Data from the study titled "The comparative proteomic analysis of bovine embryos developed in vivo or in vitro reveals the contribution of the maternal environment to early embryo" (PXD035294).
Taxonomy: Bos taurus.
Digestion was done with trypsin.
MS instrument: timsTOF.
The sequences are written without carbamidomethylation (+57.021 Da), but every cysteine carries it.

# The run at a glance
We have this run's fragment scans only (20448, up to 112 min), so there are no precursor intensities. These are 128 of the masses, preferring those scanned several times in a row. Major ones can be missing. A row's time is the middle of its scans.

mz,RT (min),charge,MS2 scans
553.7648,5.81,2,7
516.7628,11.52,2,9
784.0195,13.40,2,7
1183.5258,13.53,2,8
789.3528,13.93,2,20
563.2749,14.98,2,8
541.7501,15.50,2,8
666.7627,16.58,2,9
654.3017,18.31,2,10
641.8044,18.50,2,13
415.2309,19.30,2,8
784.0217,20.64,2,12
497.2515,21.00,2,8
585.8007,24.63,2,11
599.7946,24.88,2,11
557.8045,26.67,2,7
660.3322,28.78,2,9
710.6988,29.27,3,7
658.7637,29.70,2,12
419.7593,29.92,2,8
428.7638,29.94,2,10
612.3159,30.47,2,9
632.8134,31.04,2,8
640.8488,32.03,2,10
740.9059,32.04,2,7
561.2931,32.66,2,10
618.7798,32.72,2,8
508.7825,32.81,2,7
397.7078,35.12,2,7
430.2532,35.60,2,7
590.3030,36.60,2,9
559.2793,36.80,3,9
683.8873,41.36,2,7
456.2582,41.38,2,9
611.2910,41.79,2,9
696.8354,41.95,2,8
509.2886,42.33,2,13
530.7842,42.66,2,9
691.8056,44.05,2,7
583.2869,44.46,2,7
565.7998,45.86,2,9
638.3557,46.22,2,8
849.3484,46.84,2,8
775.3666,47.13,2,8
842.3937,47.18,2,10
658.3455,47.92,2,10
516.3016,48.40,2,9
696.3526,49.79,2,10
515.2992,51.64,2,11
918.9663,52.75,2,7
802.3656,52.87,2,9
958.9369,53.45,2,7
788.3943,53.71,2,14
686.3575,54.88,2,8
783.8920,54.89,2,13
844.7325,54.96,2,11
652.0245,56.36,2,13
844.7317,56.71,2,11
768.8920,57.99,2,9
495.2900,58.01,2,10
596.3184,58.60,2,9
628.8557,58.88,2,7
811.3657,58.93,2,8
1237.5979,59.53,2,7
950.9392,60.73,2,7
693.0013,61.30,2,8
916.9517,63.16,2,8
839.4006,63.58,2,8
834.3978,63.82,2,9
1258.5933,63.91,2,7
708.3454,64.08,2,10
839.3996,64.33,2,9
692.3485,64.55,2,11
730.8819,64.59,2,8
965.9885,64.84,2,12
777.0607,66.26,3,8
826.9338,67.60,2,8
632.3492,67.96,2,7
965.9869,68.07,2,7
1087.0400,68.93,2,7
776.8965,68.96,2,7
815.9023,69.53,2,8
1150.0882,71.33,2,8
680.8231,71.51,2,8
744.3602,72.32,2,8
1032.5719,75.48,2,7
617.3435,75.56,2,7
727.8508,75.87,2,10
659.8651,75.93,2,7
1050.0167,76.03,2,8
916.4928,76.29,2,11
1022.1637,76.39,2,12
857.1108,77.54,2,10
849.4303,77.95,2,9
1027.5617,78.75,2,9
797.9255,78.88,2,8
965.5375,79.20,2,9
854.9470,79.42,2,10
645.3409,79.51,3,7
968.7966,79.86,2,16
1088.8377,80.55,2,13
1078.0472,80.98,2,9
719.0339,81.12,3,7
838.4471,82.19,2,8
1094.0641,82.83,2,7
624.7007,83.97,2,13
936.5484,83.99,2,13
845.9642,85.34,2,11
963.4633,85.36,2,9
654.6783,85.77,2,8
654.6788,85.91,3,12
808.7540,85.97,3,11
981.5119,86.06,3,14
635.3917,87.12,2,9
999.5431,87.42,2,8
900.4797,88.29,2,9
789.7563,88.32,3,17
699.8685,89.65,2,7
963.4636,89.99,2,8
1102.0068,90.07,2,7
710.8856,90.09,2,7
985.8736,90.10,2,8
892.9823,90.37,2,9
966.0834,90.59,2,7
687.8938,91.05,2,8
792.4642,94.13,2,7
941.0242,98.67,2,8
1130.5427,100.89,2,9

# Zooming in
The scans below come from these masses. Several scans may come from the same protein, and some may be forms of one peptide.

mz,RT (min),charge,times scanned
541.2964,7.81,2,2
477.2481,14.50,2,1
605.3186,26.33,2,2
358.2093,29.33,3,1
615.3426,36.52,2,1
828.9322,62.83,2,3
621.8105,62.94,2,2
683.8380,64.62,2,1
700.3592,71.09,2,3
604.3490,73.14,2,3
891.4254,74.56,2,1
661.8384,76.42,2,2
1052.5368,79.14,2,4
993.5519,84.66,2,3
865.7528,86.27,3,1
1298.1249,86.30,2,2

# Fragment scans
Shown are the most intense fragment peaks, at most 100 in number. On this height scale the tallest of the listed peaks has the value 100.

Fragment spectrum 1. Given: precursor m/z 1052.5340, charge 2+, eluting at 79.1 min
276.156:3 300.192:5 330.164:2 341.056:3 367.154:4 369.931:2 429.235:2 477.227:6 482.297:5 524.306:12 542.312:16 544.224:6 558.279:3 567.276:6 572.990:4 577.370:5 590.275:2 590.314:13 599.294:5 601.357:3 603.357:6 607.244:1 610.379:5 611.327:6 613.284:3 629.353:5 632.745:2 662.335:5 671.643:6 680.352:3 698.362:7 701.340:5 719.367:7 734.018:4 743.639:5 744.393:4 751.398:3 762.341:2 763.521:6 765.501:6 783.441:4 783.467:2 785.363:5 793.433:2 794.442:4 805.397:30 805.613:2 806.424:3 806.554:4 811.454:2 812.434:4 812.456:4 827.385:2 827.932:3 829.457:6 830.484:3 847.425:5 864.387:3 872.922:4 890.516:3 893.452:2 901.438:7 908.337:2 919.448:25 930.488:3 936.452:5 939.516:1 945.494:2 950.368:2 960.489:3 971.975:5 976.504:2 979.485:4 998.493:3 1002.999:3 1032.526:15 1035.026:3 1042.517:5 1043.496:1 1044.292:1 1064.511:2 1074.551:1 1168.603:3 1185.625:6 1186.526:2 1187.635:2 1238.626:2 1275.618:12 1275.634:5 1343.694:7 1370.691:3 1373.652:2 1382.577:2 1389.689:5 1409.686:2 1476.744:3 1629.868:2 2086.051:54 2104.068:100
Shortlist: {"VLSLESSINELNSQLNESK": "confident, 99%"}
From: Early endosome antigen 1 (EEA1, A0AAA9T7M1)
Peak assignments:
ion	m/z
y(4)	477.23
y(5)	590.31
y(7)	805.40
y(8)	919.45
y(9)	1032.53
y(11)	1275.62
y(18)++	1003.00
b(3)	300.19
b(5)	542.31
b(6)	629.35
b(8)	829.46
b(11)	1185.63
y(6)-NH3	701.34
y(8)-H2O	901.44
y(12)-H2O	1370.69
b(5)-H2O	524.31
b(6)-H2O	611.33
b(7)-H2O	698.36
b(8)-H2O	811.45
b(11)-NH3	1168.60
precursor	2104.07
int(SLE)	330.16

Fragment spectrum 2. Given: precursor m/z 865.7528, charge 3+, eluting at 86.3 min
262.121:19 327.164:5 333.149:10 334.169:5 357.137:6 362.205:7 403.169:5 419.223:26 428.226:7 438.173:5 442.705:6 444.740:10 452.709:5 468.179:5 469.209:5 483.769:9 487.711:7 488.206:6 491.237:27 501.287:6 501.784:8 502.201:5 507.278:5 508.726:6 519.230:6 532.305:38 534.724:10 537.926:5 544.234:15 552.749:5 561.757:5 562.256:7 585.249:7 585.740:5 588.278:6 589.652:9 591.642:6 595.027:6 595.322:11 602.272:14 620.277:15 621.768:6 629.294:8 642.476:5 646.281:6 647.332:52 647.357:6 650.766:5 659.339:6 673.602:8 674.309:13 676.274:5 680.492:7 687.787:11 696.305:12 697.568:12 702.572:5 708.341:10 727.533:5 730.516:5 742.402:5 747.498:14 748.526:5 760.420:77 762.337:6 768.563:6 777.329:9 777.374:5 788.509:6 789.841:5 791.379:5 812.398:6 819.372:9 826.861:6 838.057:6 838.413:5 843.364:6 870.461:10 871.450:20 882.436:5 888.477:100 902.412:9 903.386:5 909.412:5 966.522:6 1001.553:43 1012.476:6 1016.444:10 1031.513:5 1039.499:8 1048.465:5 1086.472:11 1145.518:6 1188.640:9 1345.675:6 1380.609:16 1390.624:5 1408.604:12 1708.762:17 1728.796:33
Shortlist: {"FNAWTAQTNSASEWLQIDLGSQK": "confident, 99%"}
From: Lactadherin (MFGE8, Q95114)
Peak assignments:
ion	m/z
y(3)	362.21
y(4)	419.22
y(5)	532.31
y(6)	647.33
y(7)	760.42
y(8)	888.48
y(8)++	444.74
y(9)	1001.55
y(9)++	501.29
y(15)++	838.41
b(2)	262.12
b(3)	333.15
b(4)	519.23
b(5)	620.28
b(7)	819.37
b(13)	1408.60
y(7)-H2O	742.40
y(8)-H2O	870.46
y(8)-NH3	871.45
b(4)-NH3	502.20
b(5)-H2O	602.27
b(8)-H2O	902.41
b(8)-NH3	903.39
b(9)-H2O	1016.44
b(13)-H2O	1390.62
a(4)	491.24
a(7)	791.38
a(13)	1380.61
int(WLQ)	428.23
y(9)++ 13C	501.78

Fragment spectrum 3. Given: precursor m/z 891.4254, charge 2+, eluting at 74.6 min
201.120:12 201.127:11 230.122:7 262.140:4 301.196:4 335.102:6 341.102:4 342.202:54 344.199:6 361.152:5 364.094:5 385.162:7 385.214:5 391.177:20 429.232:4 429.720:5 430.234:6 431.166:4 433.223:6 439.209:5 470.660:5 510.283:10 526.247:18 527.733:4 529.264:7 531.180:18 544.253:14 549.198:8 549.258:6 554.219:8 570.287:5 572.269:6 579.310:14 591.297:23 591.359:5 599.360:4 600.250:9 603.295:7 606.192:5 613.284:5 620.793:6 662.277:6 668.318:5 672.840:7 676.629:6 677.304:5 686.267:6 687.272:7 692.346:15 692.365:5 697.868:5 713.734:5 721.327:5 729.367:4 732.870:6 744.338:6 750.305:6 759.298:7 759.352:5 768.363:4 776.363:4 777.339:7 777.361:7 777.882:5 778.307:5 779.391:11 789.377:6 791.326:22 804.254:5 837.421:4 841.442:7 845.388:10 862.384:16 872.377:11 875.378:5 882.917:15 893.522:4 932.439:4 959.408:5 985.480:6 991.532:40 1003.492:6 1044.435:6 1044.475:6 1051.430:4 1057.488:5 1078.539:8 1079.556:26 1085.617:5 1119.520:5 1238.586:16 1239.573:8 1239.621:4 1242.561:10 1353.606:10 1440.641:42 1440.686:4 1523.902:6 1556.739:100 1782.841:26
Shortlist: {"DLLSDCSVISTSLEDK": "confident, 99%"}
From: Kinesin-like protein KIF20A (KIF20A, Q29RT6)
Peak assignments:
ion	m/z
y(2)	262.14
y(3)	391.18
y(5)	591.30
y(6)	692.35
y(7)	779.39
y(9)	991.53
y(11)	1238.59
y(12)	1353.61
y(12)++	677.30
y(13)	1440.64
y(14)++	777.36
b(3)	342.20
b(4)	429.23
b(5)	544.25
b(7)	791.33
b(9)	1003.49
y(12)-H2O++	668.32
y(14)-H2O++	768.36
b(5)-H2O	526.25
b(8)-H2O	872.38
b(9)-H2O	985.48
a(2)	201.13
precursor-NH3++	882.92

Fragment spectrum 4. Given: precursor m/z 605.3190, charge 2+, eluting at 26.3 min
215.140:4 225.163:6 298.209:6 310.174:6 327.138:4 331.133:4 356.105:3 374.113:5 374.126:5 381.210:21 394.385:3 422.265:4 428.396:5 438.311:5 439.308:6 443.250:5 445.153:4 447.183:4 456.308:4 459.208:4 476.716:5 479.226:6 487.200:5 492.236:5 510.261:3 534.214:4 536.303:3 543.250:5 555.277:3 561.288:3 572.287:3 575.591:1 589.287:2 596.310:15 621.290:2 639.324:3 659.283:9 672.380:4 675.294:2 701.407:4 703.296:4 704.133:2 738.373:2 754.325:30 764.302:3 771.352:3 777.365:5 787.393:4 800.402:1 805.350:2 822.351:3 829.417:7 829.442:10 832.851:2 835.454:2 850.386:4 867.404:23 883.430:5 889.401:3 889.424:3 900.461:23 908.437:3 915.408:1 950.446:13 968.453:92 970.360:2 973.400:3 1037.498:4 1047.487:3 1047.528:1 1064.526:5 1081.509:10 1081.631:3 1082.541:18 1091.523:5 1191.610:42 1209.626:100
Shortlist: {"KLTLDEEAYK": "confident, 99%"}
From: Protein HTATIP2 (HTATIP2, A0AAA9SZM8)
Peak assignments:
ion	m/z
y(2)	310.17
y(3)	381.21
y(4)	510.26
y(6)	754.33
y(7)	867.40
y(8)	968.45
b(7)	829.42
b(8)	900.46
y(4)-H2O	492.24
y(5)-H2O	621.29
y(7)-NH3	850.39
y(8)-H2O	950.45
b(2)-NH3	225.16
b(4)-H2O	438.31
b(8)-NH3	883.43
precursor-H2O++	596.31
precursor	1209.63
int(LT)	215.14
int(LTLD)	443.25
int(DEEA)	445.15
int(TLDE)	459.21
int(LDEE)	487.20

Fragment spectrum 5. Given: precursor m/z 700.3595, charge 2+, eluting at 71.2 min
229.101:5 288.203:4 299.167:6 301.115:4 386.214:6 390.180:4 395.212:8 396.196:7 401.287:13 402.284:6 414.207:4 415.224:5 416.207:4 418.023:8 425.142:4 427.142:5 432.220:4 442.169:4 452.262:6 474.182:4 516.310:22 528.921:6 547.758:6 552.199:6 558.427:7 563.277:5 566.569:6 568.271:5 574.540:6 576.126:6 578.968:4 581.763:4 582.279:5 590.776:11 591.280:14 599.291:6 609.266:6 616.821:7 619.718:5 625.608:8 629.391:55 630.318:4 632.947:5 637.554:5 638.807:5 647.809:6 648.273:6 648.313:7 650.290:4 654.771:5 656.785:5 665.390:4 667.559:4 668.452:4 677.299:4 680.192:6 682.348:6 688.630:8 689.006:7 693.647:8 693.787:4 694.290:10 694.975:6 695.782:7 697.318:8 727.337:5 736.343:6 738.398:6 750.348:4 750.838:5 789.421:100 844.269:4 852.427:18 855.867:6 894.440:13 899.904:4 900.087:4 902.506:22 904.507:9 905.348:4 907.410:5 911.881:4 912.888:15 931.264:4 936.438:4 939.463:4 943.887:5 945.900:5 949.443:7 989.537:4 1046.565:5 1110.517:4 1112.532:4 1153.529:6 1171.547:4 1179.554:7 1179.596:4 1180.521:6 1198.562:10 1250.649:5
Shortlist: unassigned

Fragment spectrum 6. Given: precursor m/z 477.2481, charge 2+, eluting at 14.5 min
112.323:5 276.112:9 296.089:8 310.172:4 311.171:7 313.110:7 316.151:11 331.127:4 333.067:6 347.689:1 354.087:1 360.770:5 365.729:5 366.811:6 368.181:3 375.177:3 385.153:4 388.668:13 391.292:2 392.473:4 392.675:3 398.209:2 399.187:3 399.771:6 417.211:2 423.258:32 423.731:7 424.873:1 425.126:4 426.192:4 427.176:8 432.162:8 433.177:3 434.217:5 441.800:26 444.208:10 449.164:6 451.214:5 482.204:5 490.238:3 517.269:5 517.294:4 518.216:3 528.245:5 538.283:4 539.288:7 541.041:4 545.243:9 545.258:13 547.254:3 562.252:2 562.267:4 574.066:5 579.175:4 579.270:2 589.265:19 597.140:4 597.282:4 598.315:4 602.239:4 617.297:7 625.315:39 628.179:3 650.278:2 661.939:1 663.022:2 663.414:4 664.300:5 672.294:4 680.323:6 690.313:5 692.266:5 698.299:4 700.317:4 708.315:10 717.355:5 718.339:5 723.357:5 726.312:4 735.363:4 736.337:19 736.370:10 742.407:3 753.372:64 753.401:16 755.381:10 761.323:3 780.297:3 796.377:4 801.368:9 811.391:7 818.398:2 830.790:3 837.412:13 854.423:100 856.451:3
Shortlist: {"VTQSDLYK": "confident, 99%"}
From: TPD52 like 2 (TPD52L2, A0A3Q1MQD7)
Peak assignments:
ion	m/z
y(2)	310.17
y(3)	423.26
y(4)	538.28
y(5)	625.32
y(6)	753.37
y(7)	854.42
y(6)-H2O	735.36
y(6)-H2O++	368.18
b(3)-H2O	311.17
b(4)-NH3	399.19
int(SDL)	316.15
int(QSDL)	444.21

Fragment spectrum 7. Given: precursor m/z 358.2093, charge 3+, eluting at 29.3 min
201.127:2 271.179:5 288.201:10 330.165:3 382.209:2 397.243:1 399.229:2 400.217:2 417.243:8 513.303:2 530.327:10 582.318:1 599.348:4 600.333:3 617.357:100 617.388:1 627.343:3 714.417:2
Shortlist: {"AREVSLEIR": "confident, 99%"}
From: Hyaluronan and proteoglycan link protein 3 (HAPLN3, A5PK97)
Peak assignments:
ion	m/z
y(2)	288.20
y(3)	417.24
y(4)	530.33
y(5)	617.36
y(2)-NH3	271.18
y(3)-H2O	399.23
y(3)-NH3	400.22
y(4)-NH3	513.30
y(5)-H2O	599.35
y(5)-NH3	600.33
int(SLE)	330.17

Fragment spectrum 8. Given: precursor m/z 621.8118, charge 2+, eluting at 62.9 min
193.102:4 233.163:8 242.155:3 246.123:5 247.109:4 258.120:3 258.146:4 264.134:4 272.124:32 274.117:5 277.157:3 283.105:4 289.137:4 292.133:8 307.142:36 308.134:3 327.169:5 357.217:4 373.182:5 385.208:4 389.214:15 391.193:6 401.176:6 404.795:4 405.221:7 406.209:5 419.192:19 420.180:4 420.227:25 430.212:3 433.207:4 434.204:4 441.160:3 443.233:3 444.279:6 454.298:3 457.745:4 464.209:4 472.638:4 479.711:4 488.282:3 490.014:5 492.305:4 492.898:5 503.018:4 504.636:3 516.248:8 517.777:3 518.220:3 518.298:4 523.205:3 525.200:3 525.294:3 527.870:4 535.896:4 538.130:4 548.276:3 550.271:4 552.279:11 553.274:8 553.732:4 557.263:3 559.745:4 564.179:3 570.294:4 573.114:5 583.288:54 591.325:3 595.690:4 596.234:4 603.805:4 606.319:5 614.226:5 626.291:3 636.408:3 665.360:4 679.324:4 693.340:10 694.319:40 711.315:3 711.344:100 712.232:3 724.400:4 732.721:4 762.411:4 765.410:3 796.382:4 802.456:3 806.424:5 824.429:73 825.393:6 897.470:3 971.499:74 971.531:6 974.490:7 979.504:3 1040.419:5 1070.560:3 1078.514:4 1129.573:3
Shortlist: {"GDVFIQYICK": "confident, 99%"}
From: Lactadherin (MFGE8, Q95114)
Peak assignments:
ion	m/z
y(2)	307.14
y(3)	420.23
y(4)	583.29
y(5)	711.34
y(6)	824.43
y(7)	971.50
y(8)	1070.56
b(3)	272.12
b(4)	419.19
y(5)-NH3	694.32
b(4)-H2O	401.18
a(4)	391.19
int(FIQ)	389.21
int(VFIQ)	488.28
int(IQYI)	518.30
int(FIQY)	552.28

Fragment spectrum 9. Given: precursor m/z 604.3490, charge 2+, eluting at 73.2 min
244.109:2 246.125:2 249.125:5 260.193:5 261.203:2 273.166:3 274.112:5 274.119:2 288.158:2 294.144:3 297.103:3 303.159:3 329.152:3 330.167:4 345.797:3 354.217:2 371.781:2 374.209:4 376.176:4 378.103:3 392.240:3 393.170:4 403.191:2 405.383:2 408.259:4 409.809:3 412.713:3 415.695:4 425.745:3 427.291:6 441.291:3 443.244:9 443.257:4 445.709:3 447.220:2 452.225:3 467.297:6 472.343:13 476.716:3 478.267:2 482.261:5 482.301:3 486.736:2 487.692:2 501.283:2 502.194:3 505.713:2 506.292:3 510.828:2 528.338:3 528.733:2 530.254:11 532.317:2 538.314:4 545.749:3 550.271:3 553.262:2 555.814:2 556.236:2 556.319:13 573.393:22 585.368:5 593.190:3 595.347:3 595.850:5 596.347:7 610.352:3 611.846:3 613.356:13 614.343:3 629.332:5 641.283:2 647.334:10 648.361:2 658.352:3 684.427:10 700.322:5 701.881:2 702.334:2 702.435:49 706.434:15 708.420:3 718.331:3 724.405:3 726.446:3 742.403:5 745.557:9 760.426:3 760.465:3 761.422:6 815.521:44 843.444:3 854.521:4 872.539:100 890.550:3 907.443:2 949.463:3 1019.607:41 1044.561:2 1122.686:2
Shortlist: {"STFGLETVLIK": "confident, 99%"}
From: Intercellular adhesion molecule 1 (ICAM1, Q95132)
Peak assignments:
ion	m/z
y(2)	260.19
y(4)	472.34
y(5)	573.39
y(6)	702.44
y(7)	815.52
y(7)++	408.26
y(8)	872.54
y(9)	1019.61
b(4)	393.17
y(6)-H2O	684.43
y(8)-H2O	854.52
b(7)-H2O	718.33
precursor-H2O++	595.35
int(TVLI)	427.29
int(LETV)	443.24
int(FGLE)	447.22

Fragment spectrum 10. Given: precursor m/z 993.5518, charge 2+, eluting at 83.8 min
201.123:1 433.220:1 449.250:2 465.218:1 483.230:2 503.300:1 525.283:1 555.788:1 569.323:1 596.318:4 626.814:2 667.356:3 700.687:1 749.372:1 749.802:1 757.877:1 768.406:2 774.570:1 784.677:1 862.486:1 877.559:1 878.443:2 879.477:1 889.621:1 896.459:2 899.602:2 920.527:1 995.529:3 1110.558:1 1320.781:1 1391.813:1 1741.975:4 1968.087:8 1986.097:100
Shortlist: {"FPTHLATQVDLAYGLVLK": "confident, 99%"}
From: Transducin-like enhancer protein 6 (TLE6, A0AAA9ST08)
Peak assignments:
ion	m/z
y(16)	1741.98
b(4)	483.23
b(5)	596.32
b(6)	667.36
b(7)	768.41
b(8)	896.46
b(9)	995.53
b(10)	1110.56
b(10)++	555.79
b(14)++	757.88
y(16)-H2O++	862.49
b(4)-H2O	465.22
b(8)-H2O	878.44
b(14)-NH3++	749.37
precursor	1986.10

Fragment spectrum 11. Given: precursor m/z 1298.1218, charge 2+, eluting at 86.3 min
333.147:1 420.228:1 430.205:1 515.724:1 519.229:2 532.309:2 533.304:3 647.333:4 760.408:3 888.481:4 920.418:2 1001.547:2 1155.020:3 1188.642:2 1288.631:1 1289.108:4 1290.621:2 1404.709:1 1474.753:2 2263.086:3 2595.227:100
The same neutral mass as scan 2, at another charge and at about the same time. Shared peaks include scan 2's b(3), b(4), y(5), y(6), y(7), y(8) and y(9).
Shortlist: {"FNAWTAQTNSASEWLQIDLGSQK": "fairly confident, 90%"}
From: Lactadherin (MFGE8, Q95114)
Peak assignments:
ion	m/z
y(5)	532.31
y(6)	647.33
y(7)	760.41
y(8)	888.48
y(9)	1001.55
y(13)	1474.75
y(20)	2263.09
b(3)	333.15
b(4)	519.23
b(8)	920.42
precursor-H2O++	1289.11
precursor	2595.23

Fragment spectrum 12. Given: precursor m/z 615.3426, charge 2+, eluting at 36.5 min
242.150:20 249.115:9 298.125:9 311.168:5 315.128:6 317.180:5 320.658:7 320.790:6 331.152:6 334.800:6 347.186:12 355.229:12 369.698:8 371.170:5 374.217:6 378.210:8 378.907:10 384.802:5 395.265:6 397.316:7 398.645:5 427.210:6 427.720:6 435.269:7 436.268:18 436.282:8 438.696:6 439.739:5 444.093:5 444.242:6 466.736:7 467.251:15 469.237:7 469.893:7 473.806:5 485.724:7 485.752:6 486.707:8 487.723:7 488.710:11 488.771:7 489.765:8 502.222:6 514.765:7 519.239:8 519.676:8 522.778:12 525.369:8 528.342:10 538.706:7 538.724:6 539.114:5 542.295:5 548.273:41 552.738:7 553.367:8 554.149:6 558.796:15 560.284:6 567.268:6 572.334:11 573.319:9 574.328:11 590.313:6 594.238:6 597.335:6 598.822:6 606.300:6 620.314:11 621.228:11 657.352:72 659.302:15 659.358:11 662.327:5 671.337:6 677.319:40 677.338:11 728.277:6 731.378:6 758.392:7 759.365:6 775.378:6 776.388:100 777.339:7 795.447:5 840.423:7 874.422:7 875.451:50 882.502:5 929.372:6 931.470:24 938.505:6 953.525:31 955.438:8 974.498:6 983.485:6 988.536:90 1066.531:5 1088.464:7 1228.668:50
Shortlist: {"LQLVVESSAQR": "confident, 99%"}
From: Coiled-coil domain-containing protein 22 (CCDC22, Q1RMI8)
Peak assignments:
ion	m/z
y(3)	374.22
y(5)	548.27
y(6)	677.32
y(7)	776.39
y(8)	875.45
y(9)	988.54
y(10)++	558.80
b(2)	242.15
b(3)	355.23
b(5)	553.37
y(6)-H2O	659.30
y(7)-H2O	758.39
y(7)-NH3	759.37
b(4)-H2O	436.28
a(5)	525.37

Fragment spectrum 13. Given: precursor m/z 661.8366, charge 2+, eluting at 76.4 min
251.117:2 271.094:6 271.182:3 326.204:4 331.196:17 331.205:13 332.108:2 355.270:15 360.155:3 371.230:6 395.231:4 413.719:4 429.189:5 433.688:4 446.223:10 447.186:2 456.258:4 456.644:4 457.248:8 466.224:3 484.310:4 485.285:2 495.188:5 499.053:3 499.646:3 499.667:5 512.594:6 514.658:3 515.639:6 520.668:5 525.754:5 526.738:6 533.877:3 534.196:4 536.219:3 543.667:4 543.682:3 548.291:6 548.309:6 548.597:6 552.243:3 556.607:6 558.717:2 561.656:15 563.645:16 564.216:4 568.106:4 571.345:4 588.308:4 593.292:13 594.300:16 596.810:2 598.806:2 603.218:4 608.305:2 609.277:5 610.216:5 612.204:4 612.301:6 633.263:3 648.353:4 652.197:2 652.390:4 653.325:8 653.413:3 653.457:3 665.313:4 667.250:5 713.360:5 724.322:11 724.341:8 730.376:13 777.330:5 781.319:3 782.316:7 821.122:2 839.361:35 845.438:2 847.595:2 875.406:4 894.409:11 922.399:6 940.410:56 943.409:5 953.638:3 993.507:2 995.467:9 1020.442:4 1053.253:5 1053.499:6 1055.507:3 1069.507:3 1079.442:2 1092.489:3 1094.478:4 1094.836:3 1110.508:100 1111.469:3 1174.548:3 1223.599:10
Shortlist: {"VLGITDMFDPSK": "confident, 99%"}
From: Glia-derived nexin (SERPINE2, A0AAA9S3N0)
Peak assignments:
ion	m/z
y(3)	331.20
y(4)	446.22
y(5)	593.29
y(6)	724.34
y(7)	839.36
y(8)	940.41
y(9)	1053.50
y(10)	1110.51
y(11)	1223.60
y(11)++	612.30
b(5)	484.31
b(7)	730.38
y(4)-NH3	429.19
y(8)-H2O	922.40
y(10)-H2O	1092.49
precursor-NH3++	653.33
int(FDP)	360.16
int(FDPS)	447.19
int(TDMF)	495.19

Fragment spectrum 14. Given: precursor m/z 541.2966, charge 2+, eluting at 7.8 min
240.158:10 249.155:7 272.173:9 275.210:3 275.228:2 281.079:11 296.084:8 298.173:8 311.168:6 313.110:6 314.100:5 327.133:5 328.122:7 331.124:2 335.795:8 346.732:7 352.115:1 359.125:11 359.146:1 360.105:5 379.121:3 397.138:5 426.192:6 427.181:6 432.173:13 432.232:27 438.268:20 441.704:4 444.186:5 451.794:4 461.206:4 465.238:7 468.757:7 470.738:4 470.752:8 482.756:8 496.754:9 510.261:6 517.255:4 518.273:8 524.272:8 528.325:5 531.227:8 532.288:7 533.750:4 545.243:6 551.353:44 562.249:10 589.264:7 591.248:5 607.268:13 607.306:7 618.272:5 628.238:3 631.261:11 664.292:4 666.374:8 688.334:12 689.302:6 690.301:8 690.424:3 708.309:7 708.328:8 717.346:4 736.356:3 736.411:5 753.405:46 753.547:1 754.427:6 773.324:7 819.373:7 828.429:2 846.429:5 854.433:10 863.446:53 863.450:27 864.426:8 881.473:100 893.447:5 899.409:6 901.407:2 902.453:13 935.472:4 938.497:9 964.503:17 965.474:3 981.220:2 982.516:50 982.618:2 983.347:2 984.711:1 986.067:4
Compared with scan 6, the neutral mass is about 128.10 Da heavier. Shifted by that mass: scan 6's y(2) to 438.27 (y(3) here), y(3) to 551.35 (y(4) here), y(4) to 666.37 (y(5) here), y(5) to 753.41 (y(6) here), y(6) to 881.47 (y(7) here).
Shortlist: {"VTQSDLYKK": "confident, 99%"}
From: TPD52 like 2 (TPD52L2, A0A3Q1MQD7)
Peak assignments:
ion	m/z
y(2)	275.21
y(3)	438.27
y(4)	551.35
y(5)	666.37
y(6)	753.41
y(7)	881.47
y(8)	982.52
b(5)	531.23
b(8)	935.47
y(7)-H2O	863.45
y(7)-NH3	864.43
y(7)-H2O++	432.23
y(8)-H2O	964.50
y(8)-NH3	965.47
y(8)-H2O++	482.76
b(3)-H2O	311.17
precursor-H2O++	532.29
int(QSD-H2O)	313.11
int(QSD)	331.12
int(TQSD)	432.17

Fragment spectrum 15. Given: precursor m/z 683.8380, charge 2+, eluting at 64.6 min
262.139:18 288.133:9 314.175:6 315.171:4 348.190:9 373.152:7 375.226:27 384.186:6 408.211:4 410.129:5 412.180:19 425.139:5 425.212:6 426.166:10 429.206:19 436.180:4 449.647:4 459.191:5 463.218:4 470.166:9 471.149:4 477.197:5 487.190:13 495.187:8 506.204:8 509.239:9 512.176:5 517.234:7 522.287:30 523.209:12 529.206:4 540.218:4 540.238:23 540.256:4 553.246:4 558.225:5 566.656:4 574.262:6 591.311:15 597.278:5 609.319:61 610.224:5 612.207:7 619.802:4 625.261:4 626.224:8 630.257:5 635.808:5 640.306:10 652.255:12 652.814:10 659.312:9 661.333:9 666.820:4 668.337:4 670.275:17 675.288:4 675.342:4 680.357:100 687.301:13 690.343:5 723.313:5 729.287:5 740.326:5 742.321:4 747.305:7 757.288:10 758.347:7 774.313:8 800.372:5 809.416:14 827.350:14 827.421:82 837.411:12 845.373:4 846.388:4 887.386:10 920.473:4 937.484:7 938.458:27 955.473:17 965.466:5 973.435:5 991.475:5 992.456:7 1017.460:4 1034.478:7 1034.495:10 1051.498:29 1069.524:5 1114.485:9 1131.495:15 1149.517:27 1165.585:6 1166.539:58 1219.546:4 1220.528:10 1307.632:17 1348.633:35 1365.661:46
Shortlist: {"EAQTALACFLDK": "fairly confident, 90%"}
From: Phosphodiesterase (PDE8A, A0A3Q1M3R2)
Peak assignments:
ion	m/z
y(2)	262.14
y(3)	375.23
y(4)	522.29
y(8)	937.48
b(8)	845.37
b(9)	992.46
y(7)-NH3++	425.21
y(8)-NH3	920.47
b(4)-H2O	412.18
b(6)-NH3	597.28
b(7)-NH3	668.34

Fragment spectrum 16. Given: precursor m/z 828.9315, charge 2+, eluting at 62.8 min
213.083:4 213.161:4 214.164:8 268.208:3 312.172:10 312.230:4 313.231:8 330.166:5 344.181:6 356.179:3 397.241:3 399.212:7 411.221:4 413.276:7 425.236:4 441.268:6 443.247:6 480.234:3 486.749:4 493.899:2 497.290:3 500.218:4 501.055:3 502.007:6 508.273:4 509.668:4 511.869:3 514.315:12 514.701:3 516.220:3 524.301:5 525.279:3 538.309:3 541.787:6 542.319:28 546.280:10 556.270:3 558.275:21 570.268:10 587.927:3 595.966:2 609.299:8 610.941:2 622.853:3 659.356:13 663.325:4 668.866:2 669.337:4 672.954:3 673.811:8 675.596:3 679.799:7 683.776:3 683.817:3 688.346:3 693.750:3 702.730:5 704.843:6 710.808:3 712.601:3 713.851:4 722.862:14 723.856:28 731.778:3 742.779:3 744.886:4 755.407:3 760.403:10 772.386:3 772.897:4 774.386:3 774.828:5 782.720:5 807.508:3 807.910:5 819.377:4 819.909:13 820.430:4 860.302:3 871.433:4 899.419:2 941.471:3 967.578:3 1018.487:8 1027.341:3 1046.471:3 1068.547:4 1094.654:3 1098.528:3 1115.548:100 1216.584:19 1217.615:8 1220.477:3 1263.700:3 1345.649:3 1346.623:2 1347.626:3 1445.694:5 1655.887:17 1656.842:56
Shortlist: {"LVVETPEETLFSHR": "confident, 99%"}
From: Hyaluronan and proteoglycan link protein 3 (HAPLN3, A5PK97)
Peak assignments:
ion	m/z
y(2)	312.17
y(3)	399.21
y(4)	546.28
y(5)	659.36
y(6)	760.40
y(8)	1018.49
y(9)	1115.55
y(9)++	558.28
y(10)	1216.58
y(11)	1345.65
y(12)++	722.86
y(13)++	772.39
b(2)	213.16
b(3)	312.23
b(4)	441.27
b(5)	542.32
y(7)-H2O	871.43
y(9)-NH3	1098.53
y(12)-H2O++	713.85
b(5)-H2O	524.30
a(4)	413.28
precursor-NH3++	820.43
int(VET)	330.17
int(ETL)	344.18

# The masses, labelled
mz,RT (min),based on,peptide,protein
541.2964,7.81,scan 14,VTQSDLYKK,TPD52L2
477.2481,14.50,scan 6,VTQSDLYK,TPD52L2
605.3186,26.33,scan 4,KLTLDEEAYK,HTATIP2
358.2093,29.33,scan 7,AREVSLEIR,HAPLN3
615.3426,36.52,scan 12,LQLVVESSAQR,CCDC22
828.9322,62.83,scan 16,LVVETPEETLFSHR,HAPLN3
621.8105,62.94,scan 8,GDVFIQYICK,MFGE8
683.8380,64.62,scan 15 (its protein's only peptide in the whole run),EAQTALACFLDK,PDE8A (rests on one peptide)
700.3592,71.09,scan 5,no label,-
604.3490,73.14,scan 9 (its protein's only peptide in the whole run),STFGLETVLIK,ICAM1 (rests on one peptide)
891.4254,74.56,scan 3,DLLSDCSVISTSLEDK,KIF20A
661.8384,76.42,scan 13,VLGITDMFDPSK,SERPINE2
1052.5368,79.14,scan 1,VLSLESSINELNSQLNESK,EEA1
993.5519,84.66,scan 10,FPTHLATQVDLAYGLVLK,TLE6
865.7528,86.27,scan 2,FNAWTAQTNSASEWLQIDLGSQK,MFGE8
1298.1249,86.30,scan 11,FNAWTAQTNSASEWLQIDLGSQK,MFGE8

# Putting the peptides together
- Scans 2, 8 and 11: 2 peptides of Lactadherin (MFGE8, Q95114). These scans cover residues 86-95 and 315-337 of its 427 residues.
- Scans 6 and 14: 2 peptides of TPD52 like 2 (TPD52L2, A0A3Q1MQD7). These scans cover residues 120-128 of its 337 residues.
- Scans 7 and 16: 2 peptides of Hyaluronan and proteoglycan link protein 3 (HAPLN3, A5PK97). These scans cover residues 49-62 and 126-134 of its 360 residues.